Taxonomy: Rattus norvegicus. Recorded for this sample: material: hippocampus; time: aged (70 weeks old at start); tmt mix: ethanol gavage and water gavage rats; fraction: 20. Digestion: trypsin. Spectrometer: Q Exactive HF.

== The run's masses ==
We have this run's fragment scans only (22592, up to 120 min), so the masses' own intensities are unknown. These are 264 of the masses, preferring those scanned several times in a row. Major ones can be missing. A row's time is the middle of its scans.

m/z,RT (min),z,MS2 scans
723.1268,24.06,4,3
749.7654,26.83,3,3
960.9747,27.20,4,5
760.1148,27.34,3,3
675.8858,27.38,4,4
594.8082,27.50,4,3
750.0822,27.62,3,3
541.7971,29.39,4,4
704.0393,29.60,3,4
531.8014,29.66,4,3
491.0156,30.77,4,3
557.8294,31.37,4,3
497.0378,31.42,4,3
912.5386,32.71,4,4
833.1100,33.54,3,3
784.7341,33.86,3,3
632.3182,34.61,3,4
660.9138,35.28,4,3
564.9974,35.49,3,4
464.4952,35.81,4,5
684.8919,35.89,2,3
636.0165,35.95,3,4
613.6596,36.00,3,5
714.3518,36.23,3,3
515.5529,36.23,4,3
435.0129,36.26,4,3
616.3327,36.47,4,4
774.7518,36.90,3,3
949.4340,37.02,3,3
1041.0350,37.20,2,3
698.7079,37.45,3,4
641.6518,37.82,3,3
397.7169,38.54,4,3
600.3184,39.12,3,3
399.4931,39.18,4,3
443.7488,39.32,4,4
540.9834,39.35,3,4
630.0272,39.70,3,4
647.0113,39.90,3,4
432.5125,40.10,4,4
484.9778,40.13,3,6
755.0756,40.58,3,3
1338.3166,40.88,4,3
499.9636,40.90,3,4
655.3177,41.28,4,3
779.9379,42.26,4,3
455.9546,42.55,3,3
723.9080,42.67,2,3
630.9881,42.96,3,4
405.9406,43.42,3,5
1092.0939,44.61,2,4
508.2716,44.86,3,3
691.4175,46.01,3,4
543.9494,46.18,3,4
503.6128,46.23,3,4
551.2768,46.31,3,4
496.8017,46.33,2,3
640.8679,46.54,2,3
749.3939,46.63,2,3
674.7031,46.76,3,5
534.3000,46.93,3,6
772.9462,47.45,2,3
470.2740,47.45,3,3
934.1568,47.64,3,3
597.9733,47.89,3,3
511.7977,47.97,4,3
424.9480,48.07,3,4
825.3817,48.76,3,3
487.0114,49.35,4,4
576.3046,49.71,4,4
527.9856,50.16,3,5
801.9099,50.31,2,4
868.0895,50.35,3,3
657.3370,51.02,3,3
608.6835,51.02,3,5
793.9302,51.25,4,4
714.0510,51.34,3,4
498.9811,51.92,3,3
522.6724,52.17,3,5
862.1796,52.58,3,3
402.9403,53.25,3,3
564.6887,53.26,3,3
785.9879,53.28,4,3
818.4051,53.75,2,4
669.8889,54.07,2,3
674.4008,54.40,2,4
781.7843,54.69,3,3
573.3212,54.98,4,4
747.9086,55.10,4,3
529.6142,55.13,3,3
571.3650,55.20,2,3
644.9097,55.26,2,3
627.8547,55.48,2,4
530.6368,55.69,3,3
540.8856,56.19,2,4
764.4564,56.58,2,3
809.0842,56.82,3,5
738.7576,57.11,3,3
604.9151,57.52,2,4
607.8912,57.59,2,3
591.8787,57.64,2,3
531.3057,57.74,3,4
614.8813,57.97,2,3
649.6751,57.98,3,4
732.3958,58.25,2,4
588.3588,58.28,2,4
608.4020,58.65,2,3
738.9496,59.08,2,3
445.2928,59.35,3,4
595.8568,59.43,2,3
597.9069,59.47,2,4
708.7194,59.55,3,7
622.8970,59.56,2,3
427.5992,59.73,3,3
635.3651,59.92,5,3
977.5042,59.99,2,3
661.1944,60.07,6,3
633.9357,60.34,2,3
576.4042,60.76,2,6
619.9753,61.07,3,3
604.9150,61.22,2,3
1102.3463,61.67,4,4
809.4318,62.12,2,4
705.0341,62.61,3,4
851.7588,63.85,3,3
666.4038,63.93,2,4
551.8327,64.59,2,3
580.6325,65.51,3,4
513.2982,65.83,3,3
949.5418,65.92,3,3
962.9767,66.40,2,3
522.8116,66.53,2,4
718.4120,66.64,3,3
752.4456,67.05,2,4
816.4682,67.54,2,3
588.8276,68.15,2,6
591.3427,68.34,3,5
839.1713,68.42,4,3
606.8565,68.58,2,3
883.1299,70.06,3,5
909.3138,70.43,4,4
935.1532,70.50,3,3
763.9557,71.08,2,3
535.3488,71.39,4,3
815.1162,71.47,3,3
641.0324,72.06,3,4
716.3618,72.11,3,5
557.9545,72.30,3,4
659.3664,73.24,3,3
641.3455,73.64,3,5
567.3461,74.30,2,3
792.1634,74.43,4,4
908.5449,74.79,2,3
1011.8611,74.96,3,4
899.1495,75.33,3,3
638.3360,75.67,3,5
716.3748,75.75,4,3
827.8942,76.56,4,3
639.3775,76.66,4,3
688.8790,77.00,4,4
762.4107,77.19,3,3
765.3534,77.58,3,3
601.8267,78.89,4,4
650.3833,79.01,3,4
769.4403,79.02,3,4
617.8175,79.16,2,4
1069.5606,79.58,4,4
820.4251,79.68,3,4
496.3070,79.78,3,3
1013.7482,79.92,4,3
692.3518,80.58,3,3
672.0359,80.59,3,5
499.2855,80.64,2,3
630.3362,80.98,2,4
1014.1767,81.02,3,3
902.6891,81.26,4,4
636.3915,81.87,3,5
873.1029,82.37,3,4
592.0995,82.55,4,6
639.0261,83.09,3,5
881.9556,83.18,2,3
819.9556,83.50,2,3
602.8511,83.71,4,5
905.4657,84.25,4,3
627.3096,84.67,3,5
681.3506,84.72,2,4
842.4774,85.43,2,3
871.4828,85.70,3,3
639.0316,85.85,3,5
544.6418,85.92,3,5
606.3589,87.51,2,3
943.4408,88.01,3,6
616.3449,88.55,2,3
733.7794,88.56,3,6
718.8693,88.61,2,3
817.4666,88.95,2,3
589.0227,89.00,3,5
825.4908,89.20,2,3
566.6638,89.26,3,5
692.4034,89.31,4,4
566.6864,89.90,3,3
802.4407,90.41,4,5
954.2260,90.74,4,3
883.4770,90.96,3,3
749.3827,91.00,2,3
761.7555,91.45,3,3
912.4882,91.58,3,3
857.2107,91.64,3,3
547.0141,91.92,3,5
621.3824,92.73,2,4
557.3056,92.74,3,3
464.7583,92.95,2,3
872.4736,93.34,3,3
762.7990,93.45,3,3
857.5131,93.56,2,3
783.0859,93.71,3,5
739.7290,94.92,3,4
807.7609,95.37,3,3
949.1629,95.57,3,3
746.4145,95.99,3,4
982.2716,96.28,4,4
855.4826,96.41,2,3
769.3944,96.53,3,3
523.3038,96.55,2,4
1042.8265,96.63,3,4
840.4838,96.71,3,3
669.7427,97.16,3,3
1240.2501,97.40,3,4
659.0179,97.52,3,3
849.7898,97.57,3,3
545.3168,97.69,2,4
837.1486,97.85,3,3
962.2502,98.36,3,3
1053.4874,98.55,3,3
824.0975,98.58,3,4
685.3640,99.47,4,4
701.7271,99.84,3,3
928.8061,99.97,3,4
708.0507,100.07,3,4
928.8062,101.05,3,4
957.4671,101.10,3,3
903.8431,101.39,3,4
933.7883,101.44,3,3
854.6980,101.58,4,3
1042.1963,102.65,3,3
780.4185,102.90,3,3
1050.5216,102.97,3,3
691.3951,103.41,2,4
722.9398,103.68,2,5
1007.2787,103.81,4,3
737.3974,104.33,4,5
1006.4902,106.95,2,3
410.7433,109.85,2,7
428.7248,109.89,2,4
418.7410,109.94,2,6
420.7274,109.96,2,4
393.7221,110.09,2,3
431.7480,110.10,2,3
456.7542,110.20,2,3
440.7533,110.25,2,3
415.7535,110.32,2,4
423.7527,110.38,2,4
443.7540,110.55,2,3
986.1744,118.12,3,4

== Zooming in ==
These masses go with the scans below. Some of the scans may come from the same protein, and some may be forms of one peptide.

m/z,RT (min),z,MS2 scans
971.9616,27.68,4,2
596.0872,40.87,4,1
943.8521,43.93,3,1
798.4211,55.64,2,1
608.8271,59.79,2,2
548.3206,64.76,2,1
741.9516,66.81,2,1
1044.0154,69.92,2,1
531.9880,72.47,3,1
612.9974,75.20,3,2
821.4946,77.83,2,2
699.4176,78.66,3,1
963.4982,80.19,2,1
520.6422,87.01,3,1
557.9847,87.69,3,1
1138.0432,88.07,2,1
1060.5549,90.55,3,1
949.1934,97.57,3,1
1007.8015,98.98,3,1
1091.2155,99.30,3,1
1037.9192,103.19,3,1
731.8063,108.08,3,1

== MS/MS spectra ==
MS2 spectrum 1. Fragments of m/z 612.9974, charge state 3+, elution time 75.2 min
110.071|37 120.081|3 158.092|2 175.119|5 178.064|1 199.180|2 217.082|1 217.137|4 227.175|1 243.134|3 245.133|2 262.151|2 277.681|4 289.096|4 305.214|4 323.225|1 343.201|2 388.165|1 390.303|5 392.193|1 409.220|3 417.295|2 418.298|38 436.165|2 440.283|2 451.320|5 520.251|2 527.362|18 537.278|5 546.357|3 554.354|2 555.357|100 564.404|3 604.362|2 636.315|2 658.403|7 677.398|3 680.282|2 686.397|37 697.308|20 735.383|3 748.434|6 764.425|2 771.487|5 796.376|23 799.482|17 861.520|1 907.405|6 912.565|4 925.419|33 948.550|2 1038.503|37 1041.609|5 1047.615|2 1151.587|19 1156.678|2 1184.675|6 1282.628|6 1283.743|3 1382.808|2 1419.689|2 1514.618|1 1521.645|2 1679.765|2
Shortlist:
  [TMTpro]-LHMLLEVC[Carbamidomethyl]QFSR	very high, 99%
Peaks accounted for: {"Imm-H": 110.071, "Imm-F": 120.081, "y1-NH3": 158.092, "y1": 175.119, "LL-CO internal": 199.180, "ML-CO internal": 217.137, "LL internal": 227.175, "LE internal": 243.134, "ML internal": 245.133, "y2": 262.151, "C[Carbamidomethyl]Q internal": 289.096, "intact tag": 305.214, "VC[Carbamidomethyl]Q internal": 388.165, "a1": 390.303, "y3-NH3": 392.193, "y3": 409.220, "b1": 418.298, "C[Carbamidomethyl]QF internal": 436.165, "y4-NH3": 520.251, "a2": 527.362, "y4": 537.278, "b2": 555.357, "a3": 658.403, "y5-NH3": 680.282, "b3": 686.397, "y5": 697.308, "a4": 771.487, "y6": 796.376, "b4": 799.482, "y7-H2O": 907.405, "b5": 912.565, "y7": 925.419, "y8": 1038.503, "b6": 1041.609, "y9": 1151.587, "y10": 1282.628, "y11": 1419.689}

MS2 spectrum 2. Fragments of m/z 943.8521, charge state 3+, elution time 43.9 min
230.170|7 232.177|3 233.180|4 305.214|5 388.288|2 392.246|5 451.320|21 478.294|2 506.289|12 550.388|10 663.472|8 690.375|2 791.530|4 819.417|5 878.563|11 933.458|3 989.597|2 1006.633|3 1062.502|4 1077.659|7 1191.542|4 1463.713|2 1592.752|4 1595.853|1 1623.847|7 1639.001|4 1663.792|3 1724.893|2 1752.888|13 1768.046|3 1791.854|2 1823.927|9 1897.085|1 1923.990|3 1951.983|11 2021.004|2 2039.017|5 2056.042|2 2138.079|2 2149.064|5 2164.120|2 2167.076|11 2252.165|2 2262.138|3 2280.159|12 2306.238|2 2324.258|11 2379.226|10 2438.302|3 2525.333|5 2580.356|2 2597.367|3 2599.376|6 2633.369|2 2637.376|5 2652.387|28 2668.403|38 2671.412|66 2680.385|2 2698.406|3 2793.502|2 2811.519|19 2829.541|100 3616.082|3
Shortlist:
  [TMTpro]-SNPSENEEK[TMTpro]EAQSQLVK[TMTpro]	very high, 99%
Peaks accounted for: {"intact tag": 305.214, "b1": 392.246, "y1": 451.320, "a2": 478.294, "b2": 506.289, "y2": 550.388, "y3": 663.472, "b4": 690.375, "y4": 791.530, "b5": 819.417, "y5": 878.563, "b6": 933.458, "y6-NH3": 989.597, "b7": 1062.502, "y7": 1077.659, "b8": 1191.542, "a9": 1595.853, "b9": 1623.847, "y9": 1639.001, "a10": 1724.893, "b10": 1752.888, "y10": 1768.046, "b11": 1823.927, "y11": 1897.085, "a12": 1923.990, "b12": 1951.983, "b13-H2O": 2021.004, "b13": 2039.017, "b14-H2O": 2149.064, "b14": 2167.076, "a15": 2252.165, "b15-H2O": 2262.138, "b15": 2280.159, "y15-H2O": 2306.238, "y15": 2324.258, "b16": 2379.226, "y16": 2438.302, "precursor": 2829.541}

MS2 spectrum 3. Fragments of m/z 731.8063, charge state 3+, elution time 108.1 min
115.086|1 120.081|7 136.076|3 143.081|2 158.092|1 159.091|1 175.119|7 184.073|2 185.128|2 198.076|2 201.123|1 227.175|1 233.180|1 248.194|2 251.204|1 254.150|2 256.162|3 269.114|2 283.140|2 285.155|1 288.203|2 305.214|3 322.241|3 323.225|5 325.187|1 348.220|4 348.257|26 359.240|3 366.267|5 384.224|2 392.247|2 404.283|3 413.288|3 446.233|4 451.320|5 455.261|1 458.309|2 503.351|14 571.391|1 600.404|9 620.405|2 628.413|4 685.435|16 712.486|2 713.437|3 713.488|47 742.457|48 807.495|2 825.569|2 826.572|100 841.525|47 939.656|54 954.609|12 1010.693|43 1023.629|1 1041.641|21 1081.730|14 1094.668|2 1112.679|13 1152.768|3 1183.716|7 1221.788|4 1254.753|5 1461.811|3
Shortlist:
  [TMTpro]-VVPILLAAASLVGGGLVALR	very high, 99%
Peaks accounted for: {"AA-CO internal": 115.086, "AA internal": 143.081, "y1-NH3": 158.092, "y1": 175.119, "LA internal": 185.128, "SL internal": 201.123, "IL internal": 227.175, "GGGL internal": 285.155, "y2": 288.203, "intact tag": 305.214, "y3": 359.240, "b1": 404.283, "y4": 458.309, "b2": 503.351, "y5": 571.391, "b3": 600.404, "y6": 628.413, "y7": 685.435, "b4": 713.488, "y8": 742.457, "b5": 826.572, "y9": 841.525, "b6": 939.656, "y10": 954.609, "b7": 1010.693, "y11-H2O": 1023.629, "y11": 1041.641, "b8": 1081.730, "y12-H2O": 1094.668, "y12": 1112.679, "b9": 1152.768, "y13": 1183.716, "b10-H2O": 1221.788, "y14": 1254.753}

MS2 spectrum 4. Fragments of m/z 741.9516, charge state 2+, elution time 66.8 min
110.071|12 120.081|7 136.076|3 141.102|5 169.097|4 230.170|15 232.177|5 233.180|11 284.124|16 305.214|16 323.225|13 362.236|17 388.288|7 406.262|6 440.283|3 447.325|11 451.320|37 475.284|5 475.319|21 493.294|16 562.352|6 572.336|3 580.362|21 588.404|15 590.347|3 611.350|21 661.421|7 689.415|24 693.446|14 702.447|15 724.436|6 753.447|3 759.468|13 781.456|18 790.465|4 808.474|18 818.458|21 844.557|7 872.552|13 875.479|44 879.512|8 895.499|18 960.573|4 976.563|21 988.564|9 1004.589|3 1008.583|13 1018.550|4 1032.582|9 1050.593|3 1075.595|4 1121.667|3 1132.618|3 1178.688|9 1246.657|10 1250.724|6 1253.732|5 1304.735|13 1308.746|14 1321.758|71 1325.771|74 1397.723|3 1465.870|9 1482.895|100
Shortlist:
  [TMTpro]-GILNGLC[Carbamidomethyl]K[TMTpro]	very high, 99%
Peaks accounted for: {"intact tag": 305.214, "b1": 362.236, "a2": 447.325, "y1": 451.320, "b2": 475.319, "b3": 588.404, "y2": 611.350, "b4": 702.447, "y3": 724.436, "b5": 759.468, "y4": 781.456, "a6": 844.557, "b6": 872.552, "y5": 895.499, "a7": 1004.589, "y6": 1008.583, "b7": 1032.582, "y7": 1121.667, "precursor": 1482.895}

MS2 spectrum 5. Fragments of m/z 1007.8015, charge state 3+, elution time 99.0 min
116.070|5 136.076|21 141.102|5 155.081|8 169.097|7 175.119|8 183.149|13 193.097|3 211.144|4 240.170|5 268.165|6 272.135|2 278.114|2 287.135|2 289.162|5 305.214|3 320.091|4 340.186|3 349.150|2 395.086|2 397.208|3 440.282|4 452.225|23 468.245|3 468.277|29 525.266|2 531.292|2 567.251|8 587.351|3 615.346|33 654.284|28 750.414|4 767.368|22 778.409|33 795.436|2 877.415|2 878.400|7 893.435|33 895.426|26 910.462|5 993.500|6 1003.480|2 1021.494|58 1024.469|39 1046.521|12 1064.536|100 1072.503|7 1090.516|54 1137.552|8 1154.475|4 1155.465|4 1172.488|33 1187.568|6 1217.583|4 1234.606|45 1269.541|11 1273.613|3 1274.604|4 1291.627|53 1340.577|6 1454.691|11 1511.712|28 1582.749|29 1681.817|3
Shortlist:
  [TMTpro]-YFYDQC[Trioxidation]PAVAGYGPIEQLSDYNR	high, 90%
Peaks accounted for: {"Imm-Y": 136.076, "PA-CO internal": 141.102, "GP internal": 155.081, "PA internal": 169.097, "y1": 175.119, "PI-CO internal": 183.149, "PI internal": 211.144, "PAV internal": 268.165, "y2-NH3": 272.135, "YN internal": 278.114, "y2": 289.162, "intact tag": 305.214, "C[Trioxidation]PA internal": 320.091, "PIE internal": 340.186, "AGYG internal": 349.150, "DQC[Trioxidation] internal": 395.086, "GPIE internal": 397.208, "a1": 440.282, "y3": 452.225, "PIEQ internal": 468.245, "b1": 468.277, "y4": 567.251, "a2": 587.351, "b2": 615.346, "y5": 654.284, "a3": 750.414, "y6": 767.368, "b3": 778.409, "y7-H2O": 877.415, "y7-NH3": 878.400, "b4": 893.435, "y7": 895.426, "a5": 993.500, "b5-H2O": 1003.480, "b5": 1021.494, "y8": 1024.469, "y9": 1137.552, "b6-H2O": 1154.475, "b6-NH3": 1155.465, "b6": 1172.488, "y10-NH3": 1217.583, "y10": 1234.606, "b7": 1269.541, "y11-H2O": 1273.613, "y11-NH3": 1274.604, "y11": 1291.627, "b8": 1340.577, "y12": 1454.691, "y13": 1511.712, "y14": 1582.749, "y15": 1681.817}

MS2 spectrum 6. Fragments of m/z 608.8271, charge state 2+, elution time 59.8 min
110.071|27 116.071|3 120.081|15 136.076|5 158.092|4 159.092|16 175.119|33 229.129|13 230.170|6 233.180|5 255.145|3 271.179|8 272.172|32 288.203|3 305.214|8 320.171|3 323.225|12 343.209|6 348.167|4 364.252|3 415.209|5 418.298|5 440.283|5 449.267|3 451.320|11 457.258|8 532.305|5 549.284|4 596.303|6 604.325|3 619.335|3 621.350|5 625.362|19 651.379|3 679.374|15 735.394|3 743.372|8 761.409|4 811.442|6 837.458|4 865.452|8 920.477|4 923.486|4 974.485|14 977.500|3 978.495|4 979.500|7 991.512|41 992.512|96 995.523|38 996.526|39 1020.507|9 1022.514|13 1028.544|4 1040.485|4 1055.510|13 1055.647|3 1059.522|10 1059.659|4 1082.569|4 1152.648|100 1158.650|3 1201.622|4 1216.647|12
Shortlist:
  [TMTpro]-SGM[Oxidation]FWLR	high, 90%
Peaks accounted for: {"Imm-F": 120.081, "y1-NH3": 158.092, "Imm-W": 159.092, "y1": 175.119, "y2-NH3": 271.179, "y2": 288.203, "intact tag": 305.214, "a1": 364.252, "b2": 449.267, "y3-NH3": 457.258, "b3-CH4SO": 532.305, "b3": 596.303, "y4-NH3": 604.325, "y4": 621.350, "b4-CH4SO": 679.374, "b4": 743.372, "y6-CH4SO": 761.409, "b5-CH4SO": 865.452, "precursor": 1216.647}

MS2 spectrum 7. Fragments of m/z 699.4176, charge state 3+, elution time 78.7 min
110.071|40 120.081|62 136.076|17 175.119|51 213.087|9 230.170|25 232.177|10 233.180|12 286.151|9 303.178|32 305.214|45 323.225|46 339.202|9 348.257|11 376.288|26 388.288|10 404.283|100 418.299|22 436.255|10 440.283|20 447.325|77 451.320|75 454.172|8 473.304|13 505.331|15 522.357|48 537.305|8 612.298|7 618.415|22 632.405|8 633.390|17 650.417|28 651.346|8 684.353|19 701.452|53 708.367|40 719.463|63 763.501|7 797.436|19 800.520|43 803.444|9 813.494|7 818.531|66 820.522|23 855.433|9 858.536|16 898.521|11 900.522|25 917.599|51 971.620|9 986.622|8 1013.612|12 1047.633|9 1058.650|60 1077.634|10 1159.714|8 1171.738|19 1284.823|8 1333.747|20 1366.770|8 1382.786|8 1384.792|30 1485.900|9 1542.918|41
Shortlist:
  [TMTpro]-ISITVVC[Carbamidomethyl]AQGLQAK[TMTpro]	very high, 99%
Peaks accounted for: {"intact tag": 305.214, "b1": 418.299, "y1": 451.320, "b2": 505.331, "y2": 522.357, "b3": 618.415, "y3-H2O": 632.405, "y3-NH3": 633.390, "y3": 650.417, "b4-H2O": 701.452, "b4": 719.463, "y4": 763.501, "b5-H2O": 800.520, "b5": 818.531, "y5": 820.522, "b6": 917.599, "b7": 1077.634, "b10": 1333.747}

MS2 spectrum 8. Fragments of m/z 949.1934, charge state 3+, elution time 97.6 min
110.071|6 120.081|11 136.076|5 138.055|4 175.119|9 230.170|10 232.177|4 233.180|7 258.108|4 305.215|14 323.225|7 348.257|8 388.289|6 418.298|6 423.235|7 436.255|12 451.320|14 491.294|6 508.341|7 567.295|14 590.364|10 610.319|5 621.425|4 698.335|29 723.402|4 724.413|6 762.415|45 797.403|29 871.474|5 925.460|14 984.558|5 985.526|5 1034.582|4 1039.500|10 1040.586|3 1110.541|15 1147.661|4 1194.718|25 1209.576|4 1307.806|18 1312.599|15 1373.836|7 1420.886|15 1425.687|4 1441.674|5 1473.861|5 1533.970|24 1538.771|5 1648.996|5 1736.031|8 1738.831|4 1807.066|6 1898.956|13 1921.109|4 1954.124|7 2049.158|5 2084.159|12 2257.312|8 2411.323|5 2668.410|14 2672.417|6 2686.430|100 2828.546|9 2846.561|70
Shortlist:
  [TMTpro]-MMMVQNASDLLIK[TMTpro]PLETFR	very high, 99%
Peaks accounted for: {"Imm-F": 120.081, "y1": 175.119, "intact tag": 305.215, "y3": 423.235, "b1": 436.255, "b2": 567.295, "b3": 698.335, "y6": 762.415, "b4": 797.403, "b5": 925.460, "b6": 1039.500, "b7": 1110.541, "y7": 1194.718, "y8": 1307.806, "b9": 1312.599, "y9": 1420.886, "b10": 1425.687, "y10": 1533.970, "b11": 1538.771, "y11": 1648.996, "y12": 1736.031, "y13": 1807.066, "y14": 1921.109, "y15": 2049.158, "b13": 2084.159}

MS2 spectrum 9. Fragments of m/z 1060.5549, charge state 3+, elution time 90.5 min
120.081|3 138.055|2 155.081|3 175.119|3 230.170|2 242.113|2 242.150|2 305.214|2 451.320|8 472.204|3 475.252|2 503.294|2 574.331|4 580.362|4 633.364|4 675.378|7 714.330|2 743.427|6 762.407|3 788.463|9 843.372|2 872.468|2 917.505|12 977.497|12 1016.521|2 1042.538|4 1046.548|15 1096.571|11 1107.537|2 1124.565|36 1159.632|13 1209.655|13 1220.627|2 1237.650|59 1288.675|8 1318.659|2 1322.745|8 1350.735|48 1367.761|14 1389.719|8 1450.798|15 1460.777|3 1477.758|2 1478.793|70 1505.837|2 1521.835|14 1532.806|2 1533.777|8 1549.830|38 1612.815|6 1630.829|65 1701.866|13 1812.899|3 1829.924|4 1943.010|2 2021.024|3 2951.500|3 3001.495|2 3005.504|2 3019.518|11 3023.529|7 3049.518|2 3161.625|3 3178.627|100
Shortlist:
  [TMTpro]-RGDESQFLLQAPGSTELEELTAQVTR	very high, 99%
Peaks accounted for: {"Imm-F": 120.081, "PG internal": 155.081, "y1": 175.119, "PGS internal": 242.113, "LQ internal": 242.150, "intact tag": 305.214, "PGSTE internal": 472.204, "y4": 503.294, "y5": 574.331, "b3": 633.364, "y6": 675.378, "b4": 762.407, "y7": 788.463, "y8": 917.505, "b6": 977.497, "y9": 1046.548, "a7": 1096.571, "b7-NH3": 1107.537, "b7": 1124.565, "y10": 1159.632, "a8": 1209.655, "b8-NH3": 1220.627, "b8": 1237.650, "y11": 1288.675, "a9": 1322.745, "b9": 1350.735, "y12": 1389.719, "a10": 1450.798, "b10-H2O": 1460.777, "b10": 1478.793, "a11": 1521.835, "b11-NH3": 1532.806, "y14": 1533.777, "b11": 1549.830, "y15-H2O": 1612.815, "y15": 1630.829, "y16": 1701.866, "y17-NH3": 1812.899, "y17": 1829.924, "y18": 1943.010, "b16": 2021.024}

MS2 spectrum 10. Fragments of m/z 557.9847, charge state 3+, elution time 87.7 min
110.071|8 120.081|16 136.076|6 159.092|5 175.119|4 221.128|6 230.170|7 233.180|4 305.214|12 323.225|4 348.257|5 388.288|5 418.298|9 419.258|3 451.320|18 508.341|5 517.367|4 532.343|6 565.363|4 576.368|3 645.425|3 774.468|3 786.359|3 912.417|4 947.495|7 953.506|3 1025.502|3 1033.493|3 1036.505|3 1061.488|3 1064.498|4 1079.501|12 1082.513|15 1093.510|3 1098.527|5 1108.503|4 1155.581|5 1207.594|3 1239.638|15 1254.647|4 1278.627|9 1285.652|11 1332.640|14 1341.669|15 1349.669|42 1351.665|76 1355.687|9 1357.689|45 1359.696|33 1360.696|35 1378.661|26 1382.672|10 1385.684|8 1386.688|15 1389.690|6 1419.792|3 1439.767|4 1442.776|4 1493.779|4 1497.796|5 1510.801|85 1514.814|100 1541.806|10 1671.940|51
Shortlist: unassigned

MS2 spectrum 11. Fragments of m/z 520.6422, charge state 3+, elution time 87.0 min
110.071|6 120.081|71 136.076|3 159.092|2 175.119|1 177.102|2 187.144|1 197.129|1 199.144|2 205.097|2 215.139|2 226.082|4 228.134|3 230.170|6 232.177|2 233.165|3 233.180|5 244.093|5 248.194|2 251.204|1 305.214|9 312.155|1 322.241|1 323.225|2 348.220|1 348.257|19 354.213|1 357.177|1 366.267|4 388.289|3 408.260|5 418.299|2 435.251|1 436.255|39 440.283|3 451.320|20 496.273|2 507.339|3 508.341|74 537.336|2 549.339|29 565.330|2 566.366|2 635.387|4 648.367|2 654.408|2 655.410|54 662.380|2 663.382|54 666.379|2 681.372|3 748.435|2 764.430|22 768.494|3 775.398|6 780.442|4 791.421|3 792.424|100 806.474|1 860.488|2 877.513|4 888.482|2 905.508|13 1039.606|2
Shortlist:
  [TMTpro]-MLNELFGK[TMTpro]	very high, 99%
Peaks accounted for: {"Imm-F": 120.081, "FG-CO internal": 177.102, "FG internal": 205.097, "NE-H2O internal": 226.082, "LN internal": 228.134, "NE internal": 244.093, "intact tag": 305.214, "LNE internal": 357.177, "a1": 408.260, "b1": 436.255, "y1": 451.320, "y2": 508.341, "b2": 549.339, "a3": 635.387, "y3": 655.410, "b3": 663.382, "a4": 764.430, "y4": 768.494, "b4-NH3": 775.398, "b4": 792.424, "a5": 877.513, "b5-NH3": 888.482, "b5": 905.508}

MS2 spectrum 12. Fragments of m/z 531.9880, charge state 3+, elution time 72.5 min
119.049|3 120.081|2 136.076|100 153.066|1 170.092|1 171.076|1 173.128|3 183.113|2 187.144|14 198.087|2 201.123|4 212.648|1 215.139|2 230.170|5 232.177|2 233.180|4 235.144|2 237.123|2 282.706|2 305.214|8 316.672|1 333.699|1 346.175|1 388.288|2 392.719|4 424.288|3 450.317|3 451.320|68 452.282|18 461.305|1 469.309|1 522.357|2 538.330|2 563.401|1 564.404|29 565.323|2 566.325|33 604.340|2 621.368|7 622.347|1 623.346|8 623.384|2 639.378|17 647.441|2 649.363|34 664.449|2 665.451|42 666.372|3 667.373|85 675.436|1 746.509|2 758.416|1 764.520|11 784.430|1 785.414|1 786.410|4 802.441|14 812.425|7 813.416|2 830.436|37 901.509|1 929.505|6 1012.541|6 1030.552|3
Shortlist:
  [TMTpro]-FNTYVTLK[TMTpro]	very high, 99%
Peaks accounted for: {"Imm-F": 120.081, "Imm-Y": 136.076, "VT-CO internal": 173.128, "VT-H2O internal": 183.113, "TL-CO internal": 187.144, "VT internal": 201.123, "TL internal": 215.139, "y2²⁺": 282.706, "intact tag": 305.214, "a1": 424.288, "y1": 451.320, "b1": 452.282, "a2": 538.330, "y2": 564.404, "b2": 566.325, "a3": 639.378, "y3-H2O": 647.441, "b3-H2O": 649.363, "y3": 665.451, "b3": 667.373, "y4-H2O": 746.509, "y4": 764.520, "a4": 802.441, "b4-H2O": 812.425, "b4-NH3": 813.416, "b4": 830.436, "a5": 901.509, "b5": 929.505, "b6-H2O": 1012.541, "b6": 1030.552}

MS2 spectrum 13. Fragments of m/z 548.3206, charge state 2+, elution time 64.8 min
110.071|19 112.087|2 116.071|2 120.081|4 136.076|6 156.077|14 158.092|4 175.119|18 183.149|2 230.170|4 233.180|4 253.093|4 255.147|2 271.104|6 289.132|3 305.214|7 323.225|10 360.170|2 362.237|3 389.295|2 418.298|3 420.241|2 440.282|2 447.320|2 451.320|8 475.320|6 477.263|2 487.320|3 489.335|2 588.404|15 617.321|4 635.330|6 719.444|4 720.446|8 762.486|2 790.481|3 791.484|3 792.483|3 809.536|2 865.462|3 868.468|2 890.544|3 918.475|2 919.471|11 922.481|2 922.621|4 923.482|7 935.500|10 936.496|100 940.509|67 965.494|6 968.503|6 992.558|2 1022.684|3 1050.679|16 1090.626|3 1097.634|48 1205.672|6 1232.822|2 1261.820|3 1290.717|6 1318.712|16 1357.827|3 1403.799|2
Shortlist:
  [TMTpro]-GLLMAMR	high, 90%
Peaks accounted for: {"Imm-R-NH3": 112.087, "y1-NH3": 158.092, "y1": 175.119, "y2-NH3": 289.132, "intact tag": 305.214, "y3-NH3": 360.170, "b1": 362.237, "a2": 447.320, "b2": 475.320, "b3": 588.404, "b4": 719.444, "a5": 762.486, "b5": 790.481}

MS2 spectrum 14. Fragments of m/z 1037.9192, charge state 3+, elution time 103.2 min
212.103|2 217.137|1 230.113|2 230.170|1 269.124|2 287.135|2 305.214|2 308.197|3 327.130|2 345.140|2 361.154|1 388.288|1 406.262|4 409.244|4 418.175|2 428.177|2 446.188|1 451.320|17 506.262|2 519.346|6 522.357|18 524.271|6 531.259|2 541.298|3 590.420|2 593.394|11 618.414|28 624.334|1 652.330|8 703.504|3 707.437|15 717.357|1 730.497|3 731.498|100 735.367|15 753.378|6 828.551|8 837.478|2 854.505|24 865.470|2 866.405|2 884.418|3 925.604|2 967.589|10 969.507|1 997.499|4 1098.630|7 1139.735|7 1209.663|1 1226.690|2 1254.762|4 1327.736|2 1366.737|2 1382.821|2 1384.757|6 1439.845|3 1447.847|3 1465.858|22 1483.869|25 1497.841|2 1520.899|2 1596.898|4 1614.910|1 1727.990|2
Shortlist:
  [TMTpro]-TIVLPPLTDQTMIGTQMIFNAAK[TMTpro]	very high, 99%
Peaks accounted for: {"QT-H2O internal": 212.103, "QT internal": 230.113, "GTQ-H2O internal": 269.124, "GTQ internal": 287.135, "intact tag": 305.214, "LPP internal": 308.197, "TDQ-H2O internal": 327.130, "TDQ internal": 345.140, "QTM internal": 361.154, "b1": 406.262, "PPLT internal": 409.244, "GTQM internal": 418.175, "TDQT internal": 446.188, "y1": 451.320, "b2": 519.346, "y2": 522.357, "PPLTD internal": 524.271, "a3": 590.420, "y3": 593.394, "b3": 618.414, "PPLTDQ internal": 652.330, "a4": 703.504, "y4": 707.437, "b4": 731.498, "b5": 828.551, "y5-NH3": 837.478, "y5": 854.505, "y13²⁺": 865.470, "b6": 925.604, "y6": 967.589, "y7": 1098.630, "b8": 1139.735, "y8-NH3": 1209.663, "y8": 1226.690, "b9": 1254.762, "y9": 1327.736, "y10-H2O": 1366.737, "b10": 1382.821, "y10": 1384.757, "b11-H2O": 1465.858, "b11": 1483.869, "y11": 1497.841, "b12-H2O": 1596.898, "b12": 1614.910, "b13": 1727.990}

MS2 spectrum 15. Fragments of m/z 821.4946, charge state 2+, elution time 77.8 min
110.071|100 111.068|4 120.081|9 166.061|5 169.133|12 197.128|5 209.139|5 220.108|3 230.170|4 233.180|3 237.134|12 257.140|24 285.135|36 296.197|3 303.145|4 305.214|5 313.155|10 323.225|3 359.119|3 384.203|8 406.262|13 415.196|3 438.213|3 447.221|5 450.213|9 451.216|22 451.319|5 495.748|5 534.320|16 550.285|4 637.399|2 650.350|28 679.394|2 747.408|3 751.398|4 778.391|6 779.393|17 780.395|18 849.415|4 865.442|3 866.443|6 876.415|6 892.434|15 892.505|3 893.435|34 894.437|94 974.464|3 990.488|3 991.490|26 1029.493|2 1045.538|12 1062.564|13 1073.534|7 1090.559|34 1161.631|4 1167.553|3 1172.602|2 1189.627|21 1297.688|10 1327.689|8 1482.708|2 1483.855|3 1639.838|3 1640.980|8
Shortlist:
  [TMTpro]-SSSLVNLWK[TMTpro]	high, 90%
Peaks accounted for: {"intact tag": 305.214, "y1": 451.319, "y2": 637.399, "b4": 679.394, "b6": 892.505}

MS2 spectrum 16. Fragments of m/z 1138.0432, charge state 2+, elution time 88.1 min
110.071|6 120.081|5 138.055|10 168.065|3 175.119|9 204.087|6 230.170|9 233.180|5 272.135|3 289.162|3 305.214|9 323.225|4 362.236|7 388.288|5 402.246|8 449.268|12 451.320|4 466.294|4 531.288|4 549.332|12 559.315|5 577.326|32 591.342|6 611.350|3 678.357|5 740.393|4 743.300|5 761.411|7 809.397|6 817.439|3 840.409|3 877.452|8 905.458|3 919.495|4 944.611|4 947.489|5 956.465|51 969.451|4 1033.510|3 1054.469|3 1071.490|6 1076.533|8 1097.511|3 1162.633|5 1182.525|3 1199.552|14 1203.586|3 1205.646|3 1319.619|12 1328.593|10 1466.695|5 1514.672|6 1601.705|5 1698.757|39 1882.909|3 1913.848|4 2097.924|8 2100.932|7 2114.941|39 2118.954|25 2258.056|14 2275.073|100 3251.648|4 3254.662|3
Shortlist:
  [TMTpro]-GSQPSWEQDFMFEINR	very high, 99%
Peaks accounted for: {"Imm-F": 120.081, "y1": 175.119, "y2-NH3": 272.135, "y2": 289.162, "intact tag": 305.214, "b1": 362.236, "y3": 402.246, "b2": 449.268, "y4": 531.288, "a3": 549.332, "b3-H2O": 559.315, "b3": 577.326, "y5": 678.357, "PSWEQD internal": 743.300, "b5": 761.411, "y6": 809.397, "a6": 919.495, "b6": 947.489, "y7": 956.465, "y8-NH3": 1054.469, "y8": 1071.490, "b7": 1076.533, "y9-NH3": 1182.525, "y9": 1199.552, "b9": 1319.619, "y10": 1328.593, "b10": 1466.695, "y11": 1514.672, "y12": 1601.705, "y13": 1698.757, "y15": 1913.848, "precursor": 2275.073}

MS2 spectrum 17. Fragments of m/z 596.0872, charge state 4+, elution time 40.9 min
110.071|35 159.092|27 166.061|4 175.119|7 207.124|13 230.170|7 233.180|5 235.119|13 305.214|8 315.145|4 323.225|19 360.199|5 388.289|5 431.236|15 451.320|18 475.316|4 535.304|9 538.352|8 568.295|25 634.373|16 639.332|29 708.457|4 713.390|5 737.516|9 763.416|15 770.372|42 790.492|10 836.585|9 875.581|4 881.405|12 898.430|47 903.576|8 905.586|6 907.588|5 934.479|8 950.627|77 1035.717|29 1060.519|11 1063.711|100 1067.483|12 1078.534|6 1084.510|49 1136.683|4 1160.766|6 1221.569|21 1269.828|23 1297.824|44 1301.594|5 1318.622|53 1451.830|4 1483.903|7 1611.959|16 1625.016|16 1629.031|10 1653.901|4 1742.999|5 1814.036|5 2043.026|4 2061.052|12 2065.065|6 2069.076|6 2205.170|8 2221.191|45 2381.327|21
Shortlist:
  [TMTpro]-K[TMTpro]VNIPHWQMAHAQGR	very high, 99%
Peaks accounted for: {"Imm-H": 110.071, "Imm-W": 159.092, "y1": 175.119, "PH-CO internal": 207.124, "PH internal": 235.119, "intact tag": 305.214, "WQ internal": 315.145, "y3": 360.199, "y4": 431.236, "y5": 568.295, "y6": 639.332, "b1": 737.516, "y7": 770.372, "b2": 836.585, "y8-NH3": 881.405, "y8": 898.430, "b3": 950.627, "a4": 1035.717, "b4": 1063.711, "y9-NH3": 1067.483, "y9": 1084.510, "b5": 1160.766, "y10": 1221.569, "a6": 1269.828, "b6": 1297.824, "y11-NH3": 1301.594, "y11": 1318.622, "b7": 1483.903, "b8": 1611.959, "b9": 1742.999, "b10": 1814.036, "precursor": 2381.327}

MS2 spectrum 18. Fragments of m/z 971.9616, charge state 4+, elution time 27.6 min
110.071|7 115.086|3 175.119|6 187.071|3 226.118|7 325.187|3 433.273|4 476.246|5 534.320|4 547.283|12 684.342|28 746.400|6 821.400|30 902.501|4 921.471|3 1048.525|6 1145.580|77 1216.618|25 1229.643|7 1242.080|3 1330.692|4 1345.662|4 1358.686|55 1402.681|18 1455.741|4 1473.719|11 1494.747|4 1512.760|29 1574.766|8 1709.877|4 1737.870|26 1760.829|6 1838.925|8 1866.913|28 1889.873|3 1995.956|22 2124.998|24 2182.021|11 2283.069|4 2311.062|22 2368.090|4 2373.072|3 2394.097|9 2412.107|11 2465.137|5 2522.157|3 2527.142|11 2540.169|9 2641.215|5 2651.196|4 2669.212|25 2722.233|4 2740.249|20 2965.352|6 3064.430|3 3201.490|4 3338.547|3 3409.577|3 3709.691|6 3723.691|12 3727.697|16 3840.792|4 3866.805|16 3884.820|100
Shortlist:
  [TMTpro]-QTPDRPTEEPGPQEEEGETAGEAPQVHHAATER	very high, 99%
Peaks accounted for: {"Imm-H": 110.071, "y1": 175.119, "EG internal": 187.071, "PQ internal": 226.118, "PQV internal": 325.187, "b1": 433.273, "y4": 476.246, "b2": 534.320, "y5": 547.283, "y6": 684.342, "b4": 746.400, "y7": 821.400, "b5": 902.501, "y9": 1048.525, "y10": 1145.580, "y11": 1216.618, "b8": 1229.643, "b20²⁺": 1242.080, "a9": 1330.692, "y12": 1345.662, "b9": 1358.686, "y13": 1402.681, "b10": 1455.741, "y14": 1473.719, "b11-H2O": 1494.747, "b11": 1512.760, "y15": 1574.766, "a13": 1709.877, "b13": 1737.870, "y17": 1760.829, "a14": 1838.925, "b14": 1866.913, "y18": 1889.873, "b15": 1995.956, "b16": 2124.998, "b17": 2182.021, "a18": 2283.069, "b18": 2311.062, "y22": 2373.072, "b19-H2O": 2394.097, "b19": 2412.107, "b20-H2O": 2465.137, "b21-H2O": 2522.157, "y24": 2527.142, "b21": 2540.169, "a22": 2641.215, "b22-H2O": 2651.196, "b22": 2669.212, "b23-H2O": 2722.233, "b23": 2740.249, "b25": 2965.352, "b26": 3064.430, "b27": 3201.490, "b28": 3338.547, "b29": 3409.577, "precursor": 3884.820}

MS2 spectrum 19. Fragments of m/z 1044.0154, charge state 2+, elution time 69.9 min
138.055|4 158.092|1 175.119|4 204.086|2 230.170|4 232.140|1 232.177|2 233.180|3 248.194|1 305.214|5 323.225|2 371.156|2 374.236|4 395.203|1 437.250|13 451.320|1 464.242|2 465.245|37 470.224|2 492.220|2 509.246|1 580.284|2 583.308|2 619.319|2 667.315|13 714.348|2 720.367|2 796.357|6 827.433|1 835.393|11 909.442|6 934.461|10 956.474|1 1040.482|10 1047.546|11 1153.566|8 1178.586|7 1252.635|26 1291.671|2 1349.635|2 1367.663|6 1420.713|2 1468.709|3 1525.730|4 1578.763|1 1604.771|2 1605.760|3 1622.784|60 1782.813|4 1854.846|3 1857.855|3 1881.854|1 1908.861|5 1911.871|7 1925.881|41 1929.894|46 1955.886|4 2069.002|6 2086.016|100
Shortlist:
  [TMTpro]-C[Carbamidomethyl]PGTDVIMIESANYGR	very high, 99%
Peaks accounted for: {"y1-NH3": 158.092, "y1": 175.119, "y2": 232.140, "intact tag": 305.214, "PGTD internal": 371.156, "y3": 395.203, "a1": 437.250, "b1": 465.245, "PGTDV internal": 470.224, "y4-NH3": 492.220, "y4": 509.246, "y5": 580.284, "PGTDVI internal": 583.308, "b3": 619.319, "y6": 667.315, "b4": 720.367, "y7": 796.357, "b5": 835.393, "y8": 909.442, "b6": 934.461, "y9": 1040.482, "b7": 1047.546, "y10": 1153.566, "b8": 1178.586, "y11": 1252.635, "b9": 1291.671, "y12": 1367.663, "b10": 1420.713, "y13": 1468.709, "y14": 1525.730, "y15-H2O": 1604.771, "y15-NH3": 1605.760, "y15": 1622.784}

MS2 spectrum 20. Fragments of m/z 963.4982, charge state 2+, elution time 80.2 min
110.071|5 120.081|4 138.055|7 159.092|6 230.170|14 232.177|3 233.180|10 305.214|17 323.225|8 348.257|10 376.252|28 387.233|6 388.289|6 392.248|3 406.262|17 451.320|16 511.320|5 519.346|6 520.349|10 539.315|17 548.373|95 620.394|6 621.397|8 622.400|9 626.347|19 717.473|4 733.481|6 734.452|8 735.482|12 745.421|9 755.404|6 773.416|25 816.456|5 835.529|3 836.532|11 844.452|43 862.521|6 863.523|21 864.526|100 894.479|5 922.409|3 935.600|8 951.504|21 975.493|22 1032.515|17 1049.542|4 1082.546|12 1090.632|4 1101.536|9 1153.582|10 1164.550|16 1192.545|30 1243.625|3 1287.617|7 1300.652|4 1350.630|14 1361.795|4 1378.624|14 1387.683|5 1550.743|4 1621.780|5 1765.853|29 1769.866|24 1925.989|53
Shortlist:
  [TMTpro]-AYSFAMGC[Carbamidomethyl]WPK[TMTpro]	very high, 99%
Peaks accounted for: {"Imm-F": 120.081, "Imm-W": 159.092, "intact tag": 305.214, "a1": 348.257, "b1": 376.252, "y1": 451.320, "a2": 511.320, "b2": 539.315, "y2": 548.373, "b3": 626.347, "y3": 734.452, "a4": 745.421, "b4-H2O": 755.404, "b4": 773.416, "a5": 816.456, "b5": 844.452, "y4": 894.479, "y5": 951.504, "b6": 975.493, "b7": 1032.515, "y6": 1082.546, "y7": 1153.582, "a8": 1164.550, "b8": 1192.545, "y8": 1300.652, "a9": 1350.630, "b9": 1378.624, "y9": 1387.683, "y10": 1550.743, "precursor": 1925.989}

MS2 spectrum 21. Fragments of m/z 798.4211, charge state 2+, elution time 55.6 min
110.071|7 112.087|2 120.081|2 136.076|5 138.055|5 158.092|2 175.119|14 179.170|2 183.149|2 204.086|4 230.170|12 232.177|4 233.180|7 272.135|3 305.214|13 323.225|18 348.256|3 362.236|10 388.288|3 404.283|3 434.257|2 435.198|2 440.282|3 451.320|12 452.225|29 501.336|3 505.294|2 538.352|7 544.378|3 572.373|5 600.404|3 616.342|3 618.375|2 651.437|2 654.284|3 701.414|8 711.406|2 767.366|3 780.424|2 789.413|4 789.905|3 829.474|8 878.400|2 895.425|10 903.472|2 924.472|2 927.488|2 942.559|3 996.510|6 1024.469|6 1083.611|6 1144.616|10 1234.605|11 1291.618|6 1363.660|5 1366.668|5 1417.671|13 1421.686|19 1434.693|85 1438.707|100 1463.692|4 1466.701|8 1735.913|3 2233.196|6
Relative to scan 5, this peptide measures about 1425.56 Da lighter. Shared peaks include that scan's y1, y3, y5, y6, y7, y8 and y10.
Shortlist:
  [TMTpro]-GPIEQLSDYNR	very high, 99%
Peaks accounted for: {"Imm-R-NH3": 112.087, "Imm-Y": 136.076, "y1-NH3": 158.092, "y1": 175.119, "y2-NH3": 272.135, "intact tag": 305.214, "b1": 362.236, "y3-NH3": 435.198, "y3": 452.225, "a3": 544.378, "b3": 572.373, "y5": 654.284, "b4": 701.414, "y6": 767.366, "precursor-H2O²⁺": 789.413, "precursor-NH3²⁺": 789.905, "b5": 829.474, "y7-NH3": 878.400, "y7": 895.425, "b6": 942.559, "y8": 1024.469, "b8": 1144.616, "y10": 1234.605}

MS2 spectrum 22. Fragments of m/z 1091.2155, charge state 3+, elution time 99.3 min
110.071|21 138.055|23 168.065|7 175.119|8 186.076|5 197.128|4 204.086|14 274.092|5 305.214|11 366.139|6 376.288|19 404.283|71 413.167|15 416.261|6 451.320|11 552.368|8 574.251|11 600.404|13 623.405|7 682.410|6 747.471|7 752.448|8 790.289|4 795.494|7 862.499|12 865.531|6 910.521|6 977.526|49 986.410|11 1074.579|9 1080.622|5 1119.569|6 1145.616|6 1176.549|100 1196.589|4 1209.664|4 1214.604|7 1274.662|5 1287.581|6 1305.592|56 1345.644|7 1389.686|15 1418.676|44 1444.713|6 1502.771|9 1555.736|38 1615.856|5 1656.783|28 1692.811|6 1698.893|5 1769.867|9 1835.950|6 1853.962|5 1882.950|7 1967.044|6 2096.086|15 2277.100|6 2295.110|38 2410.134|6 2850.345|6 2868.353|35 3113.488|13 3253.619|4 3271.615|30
Shortlist:
  [TMTpro]-VPVFDDPAEDLLTHLEPTC[Carbamidomethyl]AAMEAAVR	very high, 99%
Peaks accounted for: {"Imm-H": 110.071, "y1": 175.119, "PV internal": 197.128, "intact tag": 305.214, "a1": 376.288, "b1": 404.283, "DPAE internal": 413.167, "y4": 416.261, "PVFDD internal": 574.251, "b3": 600.404, "b4": 747.471, "b5": 862.499, "b6": 977.526, "b7": 1074.579, "b8": 1145.616, "y11": 1176.549, "b9": 1274.662, "y12-H2O": 1287.581, "y12": 1305.592, "b10": 1389.686, "y13": 1418.676, "b11": 1502.771, "y14": 1555.736, "b12": 1615.856, "y15": 1656.783, "b13-H2O": 1698.893, "y16": 1769.867, "b14-H2O": 1835.950, "b14": 1853.962, "y17": 1882.950, "b15": 1967.044, "b16": 2096.086, "y21-H2O": 2277.100, "y21": 2295.110, "y22": 2410.134, "y26-H2O": 2850.345, "y26": 2868.353, "precursor": 3271.615}

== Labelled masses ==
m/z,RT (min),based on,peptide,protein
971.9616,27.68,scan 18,[TMTpro]-QTPDRPTEEPGPQEEEGETAGEAPQVHHAATER,Sptb
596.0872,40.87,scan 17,[TMTpro]-K[TMTpro]VNIPHWQMAHAQGR,Aifm3
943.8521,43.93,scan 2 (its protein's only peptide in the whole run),[TMTpro]-SNPSENEEK[TMTpro]EAQSQLVK[TMTpro],Dnajc3 (rests on one peptide)
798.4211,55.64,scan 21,[TMTpro]-GPIEQLSDYNR,Uqcrc1
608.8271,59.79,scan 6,[TMTpro]-SGM[Oxidation]FWLR,Uqcrc1
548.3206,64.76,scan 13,[TMTpro]-GLLMAMR,Grm5
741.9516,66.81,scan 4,[TMTpro]-GILNGLC[Carbamidomethyl]K[TMTpro],Sv2b
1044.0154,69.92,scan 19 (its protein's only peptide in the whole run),[TMTpro]-C[Carbamidomethyl]PGTDVIMIESANYGR,Adgrl3 (rests on one peptide)
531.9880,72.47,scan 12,[TMTpro]-FNTYVTLK[TMTpro],Unc13a (or a close relative)
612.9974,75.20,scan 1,[TMTpro]-LHMLLEVC[Carbamidomethyl]QFSR,Sptb
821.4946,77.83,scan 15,[TMTpro]-SSSLVNLWK[TMTpro],Grm5
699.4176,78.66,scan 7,[TMTpro]-ISITVVC[Carbamidomethyl]AQGLQAK[TMTpro],Unc13a
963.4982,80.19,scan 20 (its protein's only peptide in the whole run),[TMTpro]-AYSFAMGC[Carbamidomethyl]WPK[TMTpro],"Similar to prion protein interacting protein 1, isoform CRA_b (A6JZE0) (rests on one peptide)"
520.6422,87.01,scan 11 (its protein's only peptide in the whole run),[TMTpro]-MLNELFGK[TMTpro],Adcy2 (or a close relative) (rests on one peptide)
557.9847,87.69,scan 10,unknown,-
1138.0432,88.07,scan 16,[TMTpro]-GSQPSWEQDFMFEINR,Unc13a
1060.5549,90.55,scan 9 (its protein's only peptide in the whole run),[TMTpro]-RGDESQFLLQAPGSTELEELTAQVTR,Cfap298 (rests on one peptide)
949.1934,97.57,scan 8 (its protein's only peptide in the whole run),[TMTpro]-MMMVQNASDLLIK[TMTpro]PLETFR,Ophn1 (rests on one peptide)
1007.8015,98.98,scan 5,[TMTpro]-YFYDQC[Trioxidation]PAVAGYGPIEQLSDYNR,Uqcrc1
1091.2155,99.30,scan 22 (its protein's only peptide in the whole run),[TMTpro]-VPVFDDPAEDLLTHLEPTC[Carbamidomethyl]AAMEAAVR,Dusp28 (rests on one peptide)
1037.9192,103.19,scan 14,[TMTpro]-TIVLPPLTDQTMIGTQMIFNAAK[TMTpro],a variant or close relative of Unc13a
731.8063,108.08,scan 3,[TMTpro]-VVPILLAAASLVGGGLVALR,Sv2b

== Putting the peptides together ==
- Scans 1 and 18: 2 peptides of Spectrin beta chain (Sptb, A0A8I6AWM3). These scans cover residues 2005-2016 and 2080-2112 of its 2329 residues.
- Scans 3 and 4: 2 peptides of Synaptic vesicle glycoprotein 2B (Sv2b, Q63564). These scans cover residues 628-635 and 654-673 of its 683 residues.
- Scans 5, 6 and 21: 3 peptides of Cytochrome b-c1 complex subunit 1, mitochondrial (Uqcrc1, Q68FY0). These scans cover residues 448-470 and 473-479 of its 480 residues.
- Scans 7, 12, 14 and 16: 4 peptides of Protein unc-13 homolog A (Unc13a, Q62768) or of its close relatives.
- Scans 13 and 15: 2 peptides of Metabotropic glutamate receptor 5 (Grm5, P31424). These scans cover residues 284-290 and 858-866 of its 1203 residues.